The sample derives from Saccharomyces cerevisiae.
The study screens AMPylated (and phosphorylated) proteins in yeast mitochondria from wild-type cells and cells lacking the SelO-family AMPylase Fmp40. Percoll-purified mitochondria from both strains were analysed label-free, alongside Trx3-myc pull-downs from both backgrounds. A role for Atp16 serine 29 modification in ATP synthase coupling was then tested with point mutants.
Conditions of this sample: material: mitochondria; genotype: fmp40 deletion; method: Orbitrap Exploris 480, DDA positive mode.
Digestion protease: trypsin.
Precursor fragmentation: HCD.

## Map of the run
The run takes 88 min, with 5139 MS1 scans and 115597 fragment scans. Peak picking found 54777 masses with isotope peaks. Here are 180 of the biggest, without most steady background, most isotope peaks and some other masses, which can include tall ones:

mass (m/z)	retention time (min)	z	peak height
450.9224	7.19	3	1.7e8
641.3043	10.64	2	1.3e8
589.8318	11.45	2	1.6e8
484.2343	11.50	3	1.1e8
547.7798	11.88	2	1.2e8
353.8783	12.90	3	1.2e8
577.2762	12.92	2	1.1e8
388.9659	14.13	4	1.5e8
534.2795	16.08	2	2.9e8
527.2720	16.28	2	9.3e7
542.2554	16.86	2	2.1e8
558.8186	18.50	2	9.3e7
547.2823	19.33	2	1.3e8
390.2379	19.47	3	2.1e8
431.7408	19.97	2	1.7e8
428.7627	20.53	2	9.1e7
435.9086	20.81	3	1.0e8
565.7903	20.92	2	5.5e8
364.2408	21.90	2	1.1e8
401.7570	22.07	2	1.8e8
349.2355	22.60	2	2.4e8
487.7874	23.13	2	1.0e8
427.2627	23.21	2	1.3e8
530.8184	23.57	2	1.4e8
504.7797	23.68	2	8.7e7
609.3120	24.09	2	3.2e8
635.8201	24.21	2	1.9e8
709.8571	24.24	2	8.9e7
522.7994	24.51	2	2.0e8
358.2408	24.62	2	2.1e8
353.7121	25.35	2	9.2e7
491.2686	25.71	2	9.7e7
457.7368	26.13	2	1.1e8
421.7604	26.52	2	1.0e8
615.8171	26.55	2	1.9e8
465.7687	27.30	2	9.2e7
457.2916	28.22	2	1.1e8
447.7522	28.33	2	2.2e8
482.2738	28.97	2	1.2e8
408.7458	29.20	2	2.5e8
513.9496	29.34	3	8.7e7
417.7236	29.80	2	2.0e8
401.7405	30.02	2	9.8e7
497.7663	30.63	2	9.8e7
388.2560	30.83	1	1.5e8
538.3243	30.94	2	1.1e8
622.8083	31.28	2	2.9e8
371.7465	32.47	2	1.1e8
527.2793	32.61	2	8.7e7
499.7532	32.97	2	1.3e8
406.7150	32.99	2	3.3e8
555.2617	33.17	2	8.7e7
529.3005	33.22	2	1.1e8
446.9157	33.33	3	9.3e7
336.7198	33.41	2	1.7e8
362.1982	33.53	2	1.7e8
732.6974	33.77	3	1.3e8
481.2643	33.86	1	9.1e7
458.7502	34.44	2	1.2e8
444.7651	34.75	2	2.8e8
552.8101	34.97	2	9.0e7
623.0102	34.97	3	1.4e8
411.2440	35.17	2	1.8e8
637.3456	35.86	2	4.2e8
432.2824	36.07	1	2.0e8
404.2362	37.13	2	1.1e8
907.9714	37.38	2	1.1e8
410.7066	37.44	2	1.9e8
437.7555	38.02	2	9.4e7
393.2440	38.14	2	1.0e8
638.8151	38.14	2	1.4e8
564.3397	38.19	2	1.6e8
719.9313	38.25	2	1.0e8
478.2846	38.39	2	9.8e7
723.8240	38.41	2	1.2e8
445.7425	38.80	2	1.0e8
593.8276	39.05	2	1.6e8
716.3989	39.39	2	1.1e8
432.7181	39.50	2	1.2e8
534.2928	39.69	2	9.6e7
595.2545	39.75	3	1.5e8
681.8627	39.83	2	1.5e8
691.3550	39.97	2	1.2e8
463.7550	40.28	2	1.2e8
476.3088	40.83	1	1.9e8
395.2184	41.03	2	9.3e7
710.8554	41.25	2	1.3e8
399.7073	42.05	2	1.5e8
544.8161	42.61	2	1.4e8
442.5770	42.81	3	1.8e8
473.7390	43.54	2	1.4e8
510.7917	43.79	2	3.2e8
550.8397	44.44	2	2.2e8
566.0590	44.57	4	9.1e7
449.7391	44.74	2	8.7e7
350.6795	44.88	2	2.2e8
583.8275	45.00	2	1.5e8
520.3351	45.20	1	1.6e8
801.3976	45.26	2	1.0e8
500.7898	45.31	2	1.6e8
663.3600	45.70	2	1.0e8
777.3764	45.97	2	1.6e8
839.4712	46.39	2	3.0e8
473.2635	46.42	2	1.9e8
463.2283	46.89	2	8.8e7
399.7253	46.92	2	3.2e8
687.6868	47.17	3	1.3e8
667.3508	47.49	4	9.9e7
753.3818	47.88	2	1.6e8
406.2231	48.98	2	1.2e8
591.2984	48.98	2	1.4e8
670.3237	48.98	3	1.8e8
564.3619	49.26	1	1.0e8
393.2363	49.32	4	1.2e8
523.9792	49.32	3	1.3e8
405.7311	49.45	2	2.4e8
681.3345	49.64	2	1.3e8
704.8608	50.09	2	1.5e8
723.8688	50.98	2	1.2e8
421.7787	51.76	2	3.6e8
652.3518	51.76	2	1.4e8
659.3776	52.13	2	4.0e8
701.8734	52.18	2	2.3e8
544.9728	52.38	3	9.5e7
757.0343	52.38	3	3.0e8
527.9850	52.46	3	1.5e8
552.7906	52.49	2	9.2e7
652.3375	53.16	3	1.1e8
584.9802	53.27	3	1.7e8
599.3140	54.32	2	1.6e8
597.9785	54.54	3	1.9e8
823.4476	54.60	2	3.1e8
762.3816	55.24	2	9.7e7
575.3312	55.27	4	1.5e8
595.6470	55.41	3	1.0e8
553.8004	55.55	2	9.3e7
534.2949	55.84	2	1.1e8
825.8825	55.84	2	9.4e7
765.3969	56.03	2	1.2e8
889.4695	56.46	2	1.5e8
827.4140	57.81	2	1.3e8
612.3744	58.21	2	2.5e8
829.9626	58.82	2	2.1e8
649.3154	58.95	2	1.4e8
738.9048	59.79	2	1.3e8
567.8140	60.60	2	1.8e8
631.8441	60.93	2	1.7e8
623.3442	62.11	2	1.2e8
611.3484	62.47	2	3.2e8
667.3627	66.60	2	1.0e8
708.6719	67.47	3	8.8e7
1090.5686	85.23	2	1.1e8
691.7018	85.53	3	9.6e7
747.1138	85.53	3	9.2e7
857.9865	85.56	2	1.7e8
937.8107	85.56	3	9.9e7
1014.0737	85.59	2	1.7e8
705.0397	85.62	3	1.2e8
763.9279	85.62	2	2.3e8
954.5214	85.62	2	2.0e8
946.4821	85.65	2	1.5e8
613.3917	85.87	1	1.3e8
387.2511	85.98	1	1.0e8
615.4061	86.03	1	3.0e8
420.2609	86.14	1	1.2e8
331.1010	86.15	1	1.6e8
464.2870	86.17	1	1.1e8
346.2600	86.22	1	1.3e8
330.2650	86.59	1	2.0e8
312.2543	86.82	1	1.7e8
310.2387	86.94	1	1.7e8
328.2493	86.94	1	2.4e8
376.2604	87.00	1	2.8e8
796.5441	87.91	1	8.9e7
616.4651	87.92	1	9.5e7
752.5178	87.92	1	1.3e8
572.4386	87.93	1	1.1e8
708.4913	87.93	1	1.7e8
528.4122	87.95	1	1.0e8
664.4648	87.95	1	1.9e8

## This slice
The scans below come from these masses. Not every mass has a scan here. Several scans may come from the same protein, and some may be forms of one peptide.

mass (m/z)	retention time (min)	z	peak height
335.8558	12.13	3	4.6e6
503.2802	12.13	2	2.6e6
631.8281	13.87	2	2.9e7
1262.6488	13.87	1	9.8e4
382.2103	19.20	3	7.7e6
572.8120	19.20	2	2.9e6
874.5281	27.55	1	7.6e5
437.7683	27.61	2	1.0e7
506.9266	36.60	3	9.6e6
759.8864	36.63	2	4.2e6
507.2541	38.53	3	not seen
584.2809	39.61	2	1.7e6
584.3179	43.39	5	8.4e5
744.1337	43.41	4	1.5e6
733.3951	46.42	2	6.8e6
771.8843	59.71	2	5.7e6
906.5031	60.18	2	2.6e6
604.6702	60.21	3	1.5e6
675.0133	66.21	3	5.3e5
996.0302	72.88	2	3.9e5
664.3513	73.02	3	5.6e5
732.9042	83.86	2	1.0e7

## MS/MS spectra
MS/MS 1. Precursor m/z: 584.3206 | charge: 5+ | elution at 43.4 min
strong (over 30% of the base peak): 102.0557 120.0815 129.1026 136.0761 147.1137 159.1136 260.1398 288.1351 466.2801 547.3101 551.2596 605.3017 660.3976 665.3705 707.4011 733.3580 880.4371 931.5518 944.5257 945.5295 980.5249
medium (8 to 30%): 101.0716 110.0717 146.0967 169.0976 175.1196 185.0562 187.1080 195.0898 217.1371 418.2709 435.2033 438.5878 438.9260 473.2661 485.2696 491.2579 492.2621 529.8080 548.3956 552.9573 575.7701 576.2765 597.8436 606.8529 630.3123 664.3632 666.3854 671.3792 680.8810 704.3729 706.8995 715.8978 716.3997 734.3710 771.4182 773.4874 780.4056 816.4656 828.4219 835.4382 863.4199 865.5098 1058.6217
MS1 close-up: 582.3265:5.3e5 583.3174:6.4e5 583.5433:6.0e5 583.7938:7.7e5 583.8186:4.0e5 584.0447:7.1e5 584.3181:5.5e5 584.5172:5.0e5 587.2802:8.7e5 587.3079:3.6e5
Annotated peaks: nothing assigned
ID: no reliable match

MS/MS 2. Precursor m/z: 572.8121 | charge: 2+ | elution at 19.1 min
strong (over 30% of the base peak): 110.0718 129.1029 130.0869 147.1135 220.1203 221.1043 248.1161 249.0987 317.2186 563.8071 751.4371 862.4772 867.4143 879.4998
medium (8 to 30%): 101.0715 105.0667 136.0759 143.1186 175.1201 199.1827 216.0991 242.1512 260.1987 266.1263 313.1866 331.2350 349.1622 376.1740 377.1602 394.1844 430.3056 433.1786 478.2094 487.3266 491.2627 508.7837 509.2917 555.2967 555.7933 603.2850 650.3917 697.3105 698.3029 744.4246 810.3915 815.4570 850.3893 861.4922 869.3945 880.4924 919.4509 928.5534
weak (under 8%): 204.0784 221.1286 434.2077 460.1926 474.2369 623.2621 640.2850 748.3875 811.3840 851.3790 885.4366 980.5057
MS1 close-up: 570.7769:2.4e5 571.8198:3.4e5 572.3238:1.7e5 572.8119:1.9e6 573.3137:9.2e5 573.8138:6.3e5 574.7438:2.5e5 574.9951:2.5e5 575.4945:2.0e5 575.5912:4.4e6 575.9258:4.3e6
Annotated peaks:
147.1135	y1
260.1987	y2
317.2186	y3
430.3056	y4
487.3266	y5
650.3917	y6
751.4371	y7
879.4998	y8
508.7837	y9²⁺
266.1263	b2
394.1844	b3
129.1029	y1-H2O
130.0869	y1-NH3
861.4922	y8-H2O
862.4772	y8-NH3
248.1161	b2-H2O
249.0987	b2-NH3
376.1740	b3-H2O
377.1602	b3-NH3
478.2094	b4-NH3
640.2850	b5-H2O
697.3105	b6-H2O
349.1622	b6-H2O²⁺
810.3915	b7-H2O
811.3840	b7-NH3
867.4143	b8-H2O
434.2077	b8-H2O²⁺
980.5057	b9-H2O
101.0715	a1
563.8071	parent-H2O²⁺
110.0718	H immonium
136.0759	Y immonium
ID: QHQTYGLGIK (prob. 0.99)
From: Probable electron transfer flavoprotein-ubiquinone oxidoreductase, mitochondrial (CIR2, Q08822)

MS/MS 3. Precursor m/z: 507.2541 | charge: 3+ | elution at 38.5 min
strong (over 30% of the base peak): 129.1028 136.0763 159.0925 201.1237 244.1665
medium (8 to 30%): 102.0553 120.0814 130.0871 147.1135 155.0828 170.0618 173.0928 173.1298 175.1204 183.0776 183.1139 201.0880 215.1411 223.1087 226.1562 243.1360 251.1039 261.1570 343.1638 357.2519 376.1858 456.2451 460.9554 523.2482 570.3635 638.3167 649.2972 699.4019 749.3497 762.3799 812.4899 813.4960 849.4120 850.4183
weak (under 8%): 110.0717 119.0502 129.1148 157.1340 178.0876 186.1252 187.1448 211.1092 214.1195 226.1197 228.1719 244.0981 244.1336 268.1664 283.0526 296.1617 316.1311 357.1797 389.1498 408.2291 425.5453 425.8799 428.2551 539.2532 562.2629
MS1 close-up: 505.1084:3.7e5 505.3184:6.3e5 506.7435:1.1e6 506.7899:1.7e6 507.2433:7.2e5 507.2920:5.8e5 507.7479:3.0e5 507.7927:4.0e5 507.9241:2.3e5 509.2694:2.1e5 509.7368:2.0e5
Annotated peaks:
147.1135	y1
261.1570	y2
408.2291	y3
523.2482	y4
749.3497	y6
129.1028	y1-H2O
130.0871	y1-NH3
244.1336	y2-NH3
211.1092	b2-H2O
102.0553	a1
201.1237	a2
120.0814	F immonium
159.0925	W immonium
ID: EVWEVKPEN(+0.98)FNK (prob. 0.85)
From: Probable electron transfer flavoprotein-ubiquinone oxidoreductase, mitochondrial (CIR2, Q08822)

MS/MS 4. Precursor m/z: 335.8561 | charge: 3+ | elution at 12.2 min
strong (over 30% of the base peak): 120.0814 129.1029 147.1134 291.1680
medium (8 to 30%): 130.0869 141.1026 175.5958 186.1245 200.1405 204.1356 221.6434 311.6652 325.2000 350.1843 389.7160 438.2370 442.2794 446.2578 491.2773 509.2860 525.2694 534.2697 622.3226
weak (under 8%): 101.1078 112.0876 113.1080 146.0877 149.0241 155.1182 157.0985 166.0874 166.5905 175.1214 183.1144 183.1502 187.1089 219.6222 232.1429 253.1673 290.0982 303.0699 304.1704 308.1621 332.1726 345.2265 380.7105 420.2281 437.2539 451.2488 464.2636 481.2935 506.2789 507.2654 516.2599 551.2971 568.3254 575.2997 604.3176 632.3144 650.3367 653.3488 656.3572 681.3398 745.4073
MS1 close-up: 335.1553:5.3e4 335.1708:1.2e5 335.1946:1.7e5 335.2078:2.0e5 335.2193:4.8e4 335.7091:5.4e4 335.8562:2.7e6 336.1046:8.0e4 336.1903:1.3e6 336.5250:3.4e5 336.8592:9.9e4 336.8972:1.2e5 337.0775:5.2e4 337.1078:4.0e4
Annotated peaks:
147.1134	y1
204.1356	y2
291.1680	y3
146.0877	y3²⁺
438.2370	y4
219.6222	y4²⁺
525.2694	y5
622.3226	y6
311.6652	y6²⁺
389.7160	y7²⁺
446.2578	y8²⁺
481.2935	b4
568.3254	b5
129.1029	y1-H2O
130.0869	y1-NH3
186.1245	y2-H2O
187.1089	y2-NH3
420.2281	y4-H2O
604.3176	y6-H2O
380.7105	y7-H2O²⁺
437.2539	y8-H2O²⁺
464.2636	b4-NH3
232.1429	b4-H2O²⁺
551.2971	b5-NH3
200.1405	a2
101.1078	K immonium
112.0876	R-NH3 immonium
120.0814	F immonium
ID: NIRPSFSGK (prob. 0.99)
From: Probable electron transfer flavoprotein-ubiquinone oxidoreductase, mitochondrial (CIR2, Q08822)

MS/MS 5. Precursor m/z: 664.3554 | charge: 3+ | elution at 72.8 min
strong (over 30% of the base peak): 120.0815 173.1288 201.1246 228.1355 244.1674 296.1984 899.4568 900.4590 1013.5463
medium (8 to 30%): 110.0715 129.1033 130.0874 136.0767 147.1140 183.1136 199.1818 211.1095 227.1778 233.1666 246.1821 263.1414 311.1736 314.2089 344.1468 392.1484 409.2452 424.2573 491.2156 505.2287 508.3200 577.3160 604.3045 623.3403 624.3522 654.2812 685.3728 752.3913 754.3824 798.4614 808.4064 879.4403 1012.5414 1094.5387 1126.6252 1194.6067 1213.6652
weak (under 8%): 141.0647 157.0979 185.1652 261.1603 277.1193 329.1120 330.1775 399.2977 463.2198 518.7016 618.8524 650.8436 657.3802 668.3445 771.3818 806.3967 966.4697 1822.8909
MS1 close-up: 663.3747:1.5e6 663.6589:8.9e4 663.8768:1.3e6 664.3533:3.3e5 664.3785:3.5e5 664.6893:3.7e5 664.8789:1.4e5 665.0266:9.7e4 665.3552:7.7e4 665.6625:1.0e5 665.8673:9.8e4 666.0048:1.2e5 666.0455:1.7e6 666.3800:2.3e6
Annotated peaks:
147.1140	y1
244.1674	y2
808.4064	y7
879.4403	y8
966.4697	y9
1094.5387	y11
228.1355	b2
685.3728	b7
798.4614	b8
129.1033	y1-H2O
130.0874	y1-NH3
211.1095	b2-NH3
668.3445	b7-NH3
657.3802	a7
311.1736	NVP internal
424.2573	PGGVL internal
120.0815	F immonium
ID: LNFPGGVLVGASAGFM(+15.99)NVPK (prob. 0.99)
From: Probable electron transfer flavoprotein-ubiquinone oxidoreductase, mitochondrial (CIR2, Q08822)

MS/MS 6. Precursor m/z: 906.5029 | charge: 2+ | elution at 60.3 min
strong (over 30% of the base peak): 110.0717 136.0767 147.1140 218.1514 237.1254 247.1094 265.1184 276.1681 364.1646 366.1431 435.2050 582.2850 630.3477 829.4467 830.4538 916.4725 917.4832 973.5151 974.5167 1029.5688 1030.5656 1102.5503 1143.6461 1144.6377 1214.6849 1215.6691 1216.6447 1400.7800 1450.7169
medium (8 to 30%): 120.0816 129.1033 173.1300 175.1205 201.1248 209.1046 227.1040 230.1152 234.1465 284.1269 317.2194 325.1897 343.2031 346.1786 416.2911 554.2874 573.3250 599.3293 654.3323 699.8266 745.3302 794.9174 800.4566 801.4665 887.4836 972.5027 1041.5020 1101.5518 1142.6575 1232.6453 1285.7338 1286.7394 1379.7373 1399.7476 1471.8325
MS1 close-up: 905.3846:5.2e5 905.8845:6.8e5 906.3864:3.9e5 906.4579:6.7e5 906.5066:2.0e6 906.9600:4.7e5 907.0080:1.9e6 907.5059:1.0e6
Annotated peaks:
175.1205	y1
276.1681	y2
829.4467	y7
916.4725	y8
1029.5688	y9
1142.6575	y10
230.1152	b3
343.2031	b4
599.3293	b7
325.1897	b4-H2O
582.2850	b7-NH3
ID: AASLANAAILSPEVIDTR (prob. 0.90)
From: Cytochrome c oxidase assembly protein COX11, mitochondrial (COX11, P19516)

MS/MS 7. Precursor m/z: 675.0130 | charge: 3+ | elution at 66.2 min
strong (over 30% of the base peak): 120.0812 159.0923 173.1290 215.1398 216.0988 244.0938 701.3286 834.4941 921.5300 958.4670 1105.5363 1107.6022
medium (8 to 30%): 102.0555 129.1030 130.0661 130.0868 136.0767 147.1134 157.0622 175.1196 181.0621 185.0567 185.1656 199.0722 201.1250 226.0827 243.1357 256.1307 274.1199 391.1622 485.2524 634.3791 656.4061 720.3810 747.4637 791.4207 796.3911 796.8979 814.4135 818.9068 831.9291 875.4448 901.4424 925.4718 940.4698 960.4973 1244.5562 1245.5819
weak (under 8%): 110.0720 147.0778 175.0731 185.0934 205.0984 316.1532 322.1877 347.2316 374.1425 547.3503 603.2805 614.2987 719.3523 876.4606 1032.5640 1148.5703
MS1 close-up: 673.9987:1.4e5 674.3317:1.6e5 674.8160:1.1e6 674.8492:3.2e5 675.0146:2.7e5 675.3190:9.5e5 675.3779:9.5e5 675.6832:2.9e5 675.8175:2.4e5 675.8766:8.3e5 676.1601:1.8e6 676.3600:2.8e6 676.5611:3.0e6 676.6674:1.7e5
Annotated peaks:
147.1134	y1
818.9068	y16²⁺
875.4448	y17²⁺
175.0731	b2
129.1030	y1-H2O
130.0868	y1-NH3
157.0622	b2-H2O
256.1307	b3-H2O
147.0778	a2
159.0923	W immonium
ID: SSVLGGQTVSGAILEPGVWK + a calcium ion in place of two protons (+37.947 Da) (site open) (prob. 0.30)
From: Probable electron transfer flavoprotein-ubiquinone oxidoreductase, mitochondrial (CIR2, Q08822), if the peptide is right

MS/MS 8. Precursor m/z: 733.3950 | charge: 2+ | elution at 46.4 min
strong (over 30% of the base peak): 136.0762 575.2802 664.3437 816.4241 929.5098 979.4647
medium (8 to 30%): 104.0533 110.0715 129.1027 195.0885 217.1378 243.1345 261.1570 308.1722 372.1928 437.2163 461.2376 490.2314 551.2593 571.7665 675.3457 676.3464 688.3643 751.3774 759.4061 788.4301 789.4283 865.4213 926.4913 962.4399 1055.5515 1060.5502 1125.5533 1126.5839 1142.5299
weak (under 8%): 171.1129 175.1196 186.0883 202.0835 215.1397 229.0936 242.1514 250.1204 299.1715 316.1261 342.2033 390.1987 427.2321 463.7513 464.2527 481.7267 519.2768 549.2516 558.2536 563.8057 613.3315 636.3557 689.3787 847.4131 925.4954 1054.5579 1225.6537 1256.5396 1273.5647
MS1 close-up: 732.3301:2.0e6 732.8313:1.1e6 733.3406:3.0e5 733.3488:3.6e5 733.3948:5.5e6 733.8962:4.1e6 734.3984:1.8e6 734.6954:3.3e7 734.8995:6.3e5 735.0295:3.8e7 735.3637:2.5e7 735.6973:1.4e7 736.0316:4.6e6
Annotated peaks:
175.1196	y1
675.3457	y6
788.4301	y7
925.4954	y8
243.1345	b2
342.2033	b3
215.1397	a2
110.0715	H immonium
ID: LEVAQHLGENTVR (prob. 0.85)
From: ATP synthase subunit beta, mitochondrial (ATP2, P00830)

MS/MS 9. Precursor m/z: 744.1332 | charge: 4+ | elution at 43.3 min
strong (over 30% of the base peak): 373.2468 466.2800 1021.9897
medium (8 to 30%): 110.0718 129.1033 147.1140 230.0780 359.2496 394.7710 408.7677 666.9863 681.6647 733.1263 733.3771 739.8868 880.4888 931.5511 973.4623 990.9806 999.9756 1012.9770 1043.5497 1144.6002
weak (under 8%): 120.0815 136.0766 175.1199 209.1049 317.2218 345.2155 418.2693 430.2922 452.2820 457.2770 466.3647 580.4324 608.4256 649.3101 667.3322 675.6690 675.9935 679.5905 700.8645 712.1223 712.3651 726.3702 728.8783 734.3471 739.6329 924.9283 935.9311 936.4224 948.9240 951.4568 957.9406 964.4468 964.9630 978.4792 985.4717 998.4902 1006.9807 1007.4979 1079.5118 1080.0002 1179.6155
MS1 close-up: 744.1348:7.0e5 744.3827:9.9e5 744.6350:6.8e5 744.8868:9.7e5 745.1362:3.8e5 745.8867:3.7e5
Annotated peaks:
147.1140	y1
317.2218	y3
418.2693	y4
924.9283	y17²⁺
973.4623	y18²⁺
1021.9897	y19²⁺
1079.5118	y20²⁺
608.4256	b5
373.2468	b6²⁺
408.7677	b7²⁺
931.5511	b8
466.2800	b8²⁺
734.3471	b20³⁺
129.1033	y1-H2O
964.4468	y18-H2O²⁺
1012.9770	y19-H2O²⁺
457.2770	b8-H2O²⁺
580.4324	a5
739.6329	parent-H2O⁴⁺
739.8868	parent-NH3⁴⁺
209.1049	HA internal
110.0718	H immonium
120.0815	F immonium
ID: LRKPIHADPPSFAEQSTSAEILETGIK with a calcium ion in place of two protons (+37.947 Da); the site is not settled (prob. 0.40)
From: ATP synthase subunit beta, mitochondrial (ATP2, P00830), if the peptide is right

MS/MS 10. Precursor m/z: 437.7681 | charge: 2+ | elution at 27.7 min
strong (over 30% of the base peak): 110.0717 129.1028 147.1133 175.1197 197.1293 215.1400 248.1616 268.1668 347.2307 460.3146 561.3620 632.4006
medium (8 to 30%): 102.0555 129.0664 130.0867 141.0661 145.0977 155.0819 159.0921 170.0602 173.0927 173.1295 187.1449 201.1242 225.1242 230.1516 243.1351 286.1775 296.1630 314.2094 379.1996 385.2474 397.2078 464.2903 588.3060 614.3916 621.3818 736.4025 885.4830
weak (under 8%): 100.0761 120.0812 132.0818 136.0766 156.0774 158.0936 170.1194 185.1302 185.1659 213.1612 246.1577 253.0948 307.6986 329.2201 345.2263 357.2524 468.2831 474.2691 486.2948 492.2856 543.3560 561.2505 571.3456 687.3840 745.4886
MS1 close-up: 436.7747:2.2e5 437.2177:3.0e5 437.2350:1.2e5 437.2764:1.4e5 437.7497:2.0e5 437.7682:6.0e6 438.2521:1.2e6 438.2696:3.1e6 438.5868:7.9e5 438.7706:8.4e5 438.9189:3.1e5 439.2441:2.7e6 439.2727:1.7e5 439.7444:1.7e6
Annotated peaks:
147.1133	y1
248.1616	y2
347.2307	y3
460.3146	y4
561.3620	y5
632.4006	y6
745.4886	y7
243.1351	b2
129.1028	y1-H2O
130.0867	y1-NH3
230.1516	y2-H2O
329.2201	y3-H2O
543.3560	y5-H2O
614.3916	y6-H2O
307.6986	y6-H2O²⁺
225.1242	b2-H2O
296.1630	b3-H2O
397.2078	b4-H2O
102.0555	a1
215.1400	a2
286.1775	a3
145.0977	AT-CO internal
155.0819	AT-H2O internal
173.0927	AT internal
173.1295	VT-CO internal
185.1302	LA internal
185.1659	LV-CO internal
201.1242	VT internal
213.1612	LV internal
314.2094	TLV internal
385.2474	ATLV internal
ID: ELATLVTK (prob. 0.99)
From: Probable electron transfer flavoprotein-ubiquinone oxidoreductase, mitochondrial (CIR2, Q08822)

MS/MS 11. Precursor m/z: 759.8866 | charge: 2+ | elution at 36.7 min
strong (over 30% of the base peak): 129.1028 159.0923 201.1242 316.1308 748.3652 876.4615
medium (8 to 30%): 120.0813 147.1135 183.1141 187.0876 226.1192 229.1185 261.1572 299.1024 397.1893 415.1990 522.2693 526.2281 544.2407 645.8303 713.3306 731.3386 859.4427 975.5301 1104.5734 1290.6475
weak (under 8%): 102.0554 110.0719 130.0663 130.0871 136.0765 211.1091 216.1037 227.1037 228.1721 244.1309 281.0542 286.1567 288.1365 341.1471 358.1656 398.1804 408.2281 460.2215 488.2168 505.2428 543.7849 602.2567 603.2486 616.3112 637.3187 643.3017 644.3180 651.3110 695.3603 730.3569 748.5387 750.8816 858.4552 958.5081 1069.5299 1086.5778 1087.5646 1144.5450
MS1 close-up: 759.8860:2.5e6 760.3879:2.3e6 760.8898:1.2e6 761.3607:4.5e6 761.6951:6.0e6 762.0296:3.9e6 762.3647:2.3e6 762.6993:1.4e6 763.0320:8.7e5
Compared with scan 3, the neutral mass is about 0.98 Da lighter. The peaks in common include that scan's y1, y2 and y3. Moved by the same mass: scan 3's y4 to 522.2693, y6 to 748.3652.
Annotated peaks:
147.1135	y1
261.1572	y2
408.2281	y3
522.2693	y4
651.3110	y5
748.3652	y6
876.4615	y7
975.5301	y8
1104.5734	y9
1290.6475	y10
645.8303	y10²⁺
695.3603	y11²⁺
229.1185	b2
415.1990	b3
544.2407	b4
129.1028	y1-H2O
130.0871	y1-NH3
244.1309	y2-NH3
505.2428	y4-NH3
730.3569	y6-H2O
731.3386	y6-NH3
858.4552	y7-H2O
859.4427	y7-NH3
958.5081	y8-NH3
543.7849	y9-H2O²⁺
637.3187	y10-NH3²⁺
211.1091	b2-H2O
397.1893	b3-H2O
526.2281	b4-H2O
102.0554	a1
201.1242	a2
750.8816	parent-H2O²⁺
227.1037	PE internal
228.1721	VK internal
286.1567	VW internal
288.1365	WE-CO internal
316.1308	WE internal
341.1471	PEN internal
488.2168	PENF internal
602.2567	PENFN internal
120.0813	F immonium
159.0923	W immonium
ID: EVWEVKPENFNK (prob. 0.99)
From: Probable electron transfer flavoprotein-ubiquinone oxidoreductase, mitochondrial (CIR2, Q08822)

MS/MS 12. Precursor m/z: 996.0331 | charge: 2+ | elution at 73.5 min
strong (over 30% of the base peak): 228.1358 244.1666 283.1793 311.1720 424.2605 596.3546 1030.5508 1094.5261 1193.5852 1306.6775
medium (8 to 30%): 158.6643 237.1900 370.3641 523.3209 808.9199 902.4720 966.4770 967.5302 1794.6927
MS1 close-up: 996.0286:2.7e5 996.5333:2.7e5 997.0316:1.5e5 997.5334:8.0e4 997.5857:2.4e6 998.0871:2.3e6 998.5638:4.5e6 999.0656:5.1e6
Same neutral mass as scan 5, at another charge. Recurring here: scan 5's b2, y2, y9 and y11.
Annotated peaks:
244.1666	y2
966.4770	y9
1094.5261	y11
1193.5852	y12
1306.6775	y13
808.9199	y17²⁺
228.1358	b2
902.4720	y9-CH4SO
311.1720	NVP internal
523.3209	PGGVLV internal
ID: LNFPGGVLVGASAGFM(+15.99)NVPK (prob. 0.90)
From: Probable electron transfer flavoprotein-ubiquinone oxidoreductase, mitochondrial (CIR2, Q08822)

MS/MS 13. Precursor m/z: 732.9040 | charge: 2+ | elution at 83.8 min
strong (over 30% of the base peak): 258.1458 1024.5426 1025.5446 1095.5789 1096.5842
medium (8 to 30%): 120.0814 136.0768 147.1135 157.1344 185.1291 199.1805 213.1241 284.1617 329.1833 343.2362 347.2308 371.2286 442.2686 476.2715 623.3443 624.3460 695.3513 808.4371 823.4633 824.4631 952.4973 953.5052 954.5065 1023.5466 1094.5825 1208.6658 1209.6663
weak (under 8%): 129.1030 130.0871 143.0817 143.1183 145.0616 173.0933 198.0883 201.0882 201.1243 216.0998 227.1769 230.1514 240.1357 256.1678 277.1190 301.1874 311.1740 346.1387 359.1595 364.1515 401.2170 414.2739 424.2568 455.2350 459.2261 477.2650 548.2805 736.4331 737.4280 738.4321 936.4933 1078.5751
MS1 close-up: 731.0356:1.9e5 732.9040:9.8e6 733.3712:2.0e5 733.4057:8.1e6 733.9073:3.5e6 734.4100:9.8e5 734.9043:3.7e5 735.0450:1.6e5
Annotated peaks:
147.1135	y1
347.2308	y3
476.2715	y4
623.3443	y5
736.4331	y6
823.4633	y7
952.4973	y8
1023.5466	y9
1094.5825	y10
145.0616	b2
258.1458	b3
371.2286	b4
442.2686	b5
129.1030	y1-H2O
130.0871	y1-NH3
240.1357	b3-H2O
424.2568	b5-H2O
624.3460	b7-H2O
824.4631	b9-H2O
230.1514	a3
343.2362	a4
414.2739	a5
256.1678	LAA internal
346.1387	FES-H2O internal
359.1595	AAES internal
364.1515	FES internal
120.0814	F immonium
ID: SGLLAAESIFESIK (prob. 0.99)
From: Probable electron transfer flavoprotein-ubiquinone oxidoreductase, mitochondrial (CIR2, Q08822)

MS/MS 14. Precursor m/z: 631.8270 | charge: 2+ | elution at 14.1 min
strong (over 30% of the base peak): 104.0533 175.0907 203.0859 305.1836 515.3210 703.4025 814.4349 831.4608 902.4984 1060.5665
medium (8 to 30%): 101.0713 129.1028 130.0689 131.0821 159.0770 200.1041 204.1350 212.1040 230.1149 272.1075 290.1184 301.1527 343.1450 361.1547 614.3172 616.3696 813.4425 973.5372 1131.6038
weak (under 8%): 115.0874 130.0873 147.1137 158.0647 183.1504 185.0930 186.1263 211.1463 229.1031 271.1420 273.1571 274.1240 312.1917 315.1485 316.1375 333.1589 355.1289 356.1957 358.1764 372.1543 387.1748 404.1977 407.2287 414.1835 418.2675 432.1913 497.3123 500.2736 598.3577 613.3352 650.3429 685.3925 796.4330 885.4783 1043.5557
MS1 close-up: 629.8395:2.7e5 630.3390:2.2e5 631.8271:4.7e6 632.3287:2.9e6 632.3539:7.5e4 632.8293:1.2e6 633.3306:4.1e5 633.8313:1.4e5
Annotated peaks:
147.1137	y1
204.1350	y2
305.1836	y3
418.2675	y4
515.3210	y5
616.3696	y6
703.4025	y7
831.4608	y8
902.4984	y9
973.5372	y10
1060.5665	y11
1131.6038	y12
203.0859	b2
290.1184	b3
361.1547	b4
432.1913	b5
129.1028	y1-H2O
130.0873	y1-NH3
186.1263	y2-H2O
497.3123	y5-H2O
598.3577	y6-H2O
685.3925	y7-H2O
813.4425	y8-H2O
814.4349	y8-NH3
407.2287	y8-H2O²⁺
885.4783	y9-NH3
272.1075	b3-H2O
343.1450	b4-H2O
414.1835	b5-H2O
175.0907	a2
333.1589	a4
404.1977	a5
131.0821	AS-CO internal
159.0770	AS internal
183.1504	PI-CO internal
200.1041	AQ internal
211.1463	PI internal
212.1040	ASA-H2O internal
230.1149	ASA internal
271.1420	AAQ internal
301.1527	ASAA internal
312.1917	TPI internal
358.1764	SAAQ internal
101.0713	Q immonium
104.0533	M immonium
ID: MASAAQSTPITGK (prob. 0.99)
From: ATP synthase subunit beta, mitochondrial (ATP2, P00830)

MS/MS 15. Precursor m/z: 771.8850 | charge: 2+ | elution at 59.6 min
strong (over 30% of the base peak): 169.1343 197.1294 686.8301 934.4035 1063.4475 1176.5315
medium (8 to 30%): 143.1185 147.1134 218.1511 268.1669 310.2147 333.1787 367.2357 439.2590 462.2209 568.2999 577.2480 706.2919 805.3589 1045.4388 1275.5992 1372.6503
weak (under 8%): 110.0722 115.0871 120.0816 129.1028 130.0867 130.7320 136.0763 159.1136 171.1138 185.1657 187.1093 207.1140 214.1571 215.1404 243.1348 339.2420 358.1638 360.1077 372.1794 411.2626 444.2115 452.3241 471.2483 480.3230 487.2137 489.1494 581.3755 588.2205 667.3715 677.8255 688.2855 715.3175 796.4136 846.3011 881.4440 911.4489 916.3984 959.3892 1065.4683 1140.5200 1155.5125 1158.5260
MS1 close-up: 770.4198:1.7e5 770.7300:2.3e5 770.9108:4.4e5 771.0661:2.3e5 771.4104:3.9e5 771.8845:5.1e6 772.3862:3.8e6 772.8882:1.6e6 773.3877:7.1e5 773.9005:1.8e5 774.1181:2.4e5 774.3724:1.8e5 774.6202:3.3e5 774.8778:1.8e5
Annotated peaks:
147.1134	y1
218.1511	y2
333.1787	y3
462.2209	y4
577.2480	y5
706.2919	y6
805.3589	y7
934.4035	y8
1063.4475	y9
1176.5315	y10
1275.5992	y11
1372.6503	y12
686.8301	y12²⁺
171.1138	b2
268.1669	b3
367.2357	b4
480.3230	b5
129.1028	y1-H2O
130.0867	y1-NH3
444.2115	y4-H2O
688.2855	y6-H2O
916.3984	y8-H2O
1045.4388	y9-H2O
1158.5260	y10-H2O
677.8255	y12-H2O²⁺
143.1185	a2
339.2420	a4
452.3241	a5
169.1343	PV-CO internal
197.1294	PV internal
215.1404	LE-CO internal
243.1348	LE internal
310.2147	LPV internal
358.1638	EEV internal
360.1077	DED internal
372.1794	LEE internal
439.2590	PVLE internal
471.2483	VLEE internal
489.1494	EDED internal
568.2999	PVLEE internal
667.3715	PVLEEV internal
ID: GLPVLEEVEDEDAK (prob. 0.99)
From: Probable electron transfer flavoprotein-ubiquinone oxidoreductase, mitochondrial (CIR2, Q08822)

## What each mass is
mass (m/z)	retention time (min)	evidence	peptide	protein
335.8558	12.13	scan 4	NIRPSFSGK	CIR2
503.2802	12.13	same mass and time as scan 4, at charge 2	NIRPSFSGK	CIR2
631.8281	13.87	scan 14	MASAAQSTPITGK	ATP2
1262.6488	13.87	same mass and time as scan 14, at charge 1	MASAAQSTPITGK	ATP2
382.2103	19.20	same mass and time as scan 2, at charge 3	QHQTYGLGIK	CIR2
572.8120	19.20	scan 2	QHQTYGLGIK	CIR2
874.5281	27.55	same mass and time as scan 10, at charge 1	ELATLVTK	CIR2
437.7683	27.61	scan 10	ELATLVTK	CIR2
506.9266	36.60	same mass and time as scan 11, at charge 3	EVWEVKPENFNK	CIR2
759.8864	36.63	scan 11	EVWEVKPENFNK	CIR2
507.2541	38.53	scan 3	EVWEVKPEN(+0.98)FNK	CIR2
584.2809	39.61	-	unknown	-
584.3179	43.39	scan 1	unknown	-
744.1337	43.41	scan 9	LRKPIHADPPSFAEQSTSAEILETGIK and a calcium ion in place of two protons (+37.947 Da), position not fixed by the fragments (only a guess)	ATP2, if the peptide is right
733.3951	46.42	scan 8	LEVAQHLGENTVR	ATP2
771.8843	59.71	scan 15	GLPVLEEVEDEDAK	CIR2
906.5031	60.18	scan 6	AASLANAAILSPEVIDTR	COX11
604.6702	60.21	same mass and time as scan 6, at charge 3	AASLANAAILSPEVIDTR	COX11
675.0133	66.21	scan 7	SSVLGGQTVSGAILEPGVWK with a calcium ion in place of two protons (+37.947 Da) (unlocalised) (only a guess)	CIR2, if the peptide is right
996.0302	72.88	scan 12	LNFPGGVLVGASAGFM(+15.99)NVPK	CIR2
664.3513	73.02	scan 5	LNFPGGVLVGASAGFM(+15.99)NVPK	CIR2
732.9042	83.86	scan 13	SGLLAAESIFESIK	CIR2

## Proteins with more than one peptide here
- Scans 2, 3, 4, 5, 10, 11, 12, 13 and 15: 7 peptides of Probable electron transfer flavoprotein-ubiquinone oxidoreductase, mitochondrial (CIR2, Q08822). These scans cover residues 137-144, 266-287, 374-393, 403-430 and 463-471 of its 631 residues. Scan 7 may belong here too.
- Scans 8 and 14: 2 peptides of ATP synthase subunit beta, mitochondrial (ATP2, P00830). These scans cover residues 33-45 and 81-93 of its 511 residues. Scan 9 may belong here too.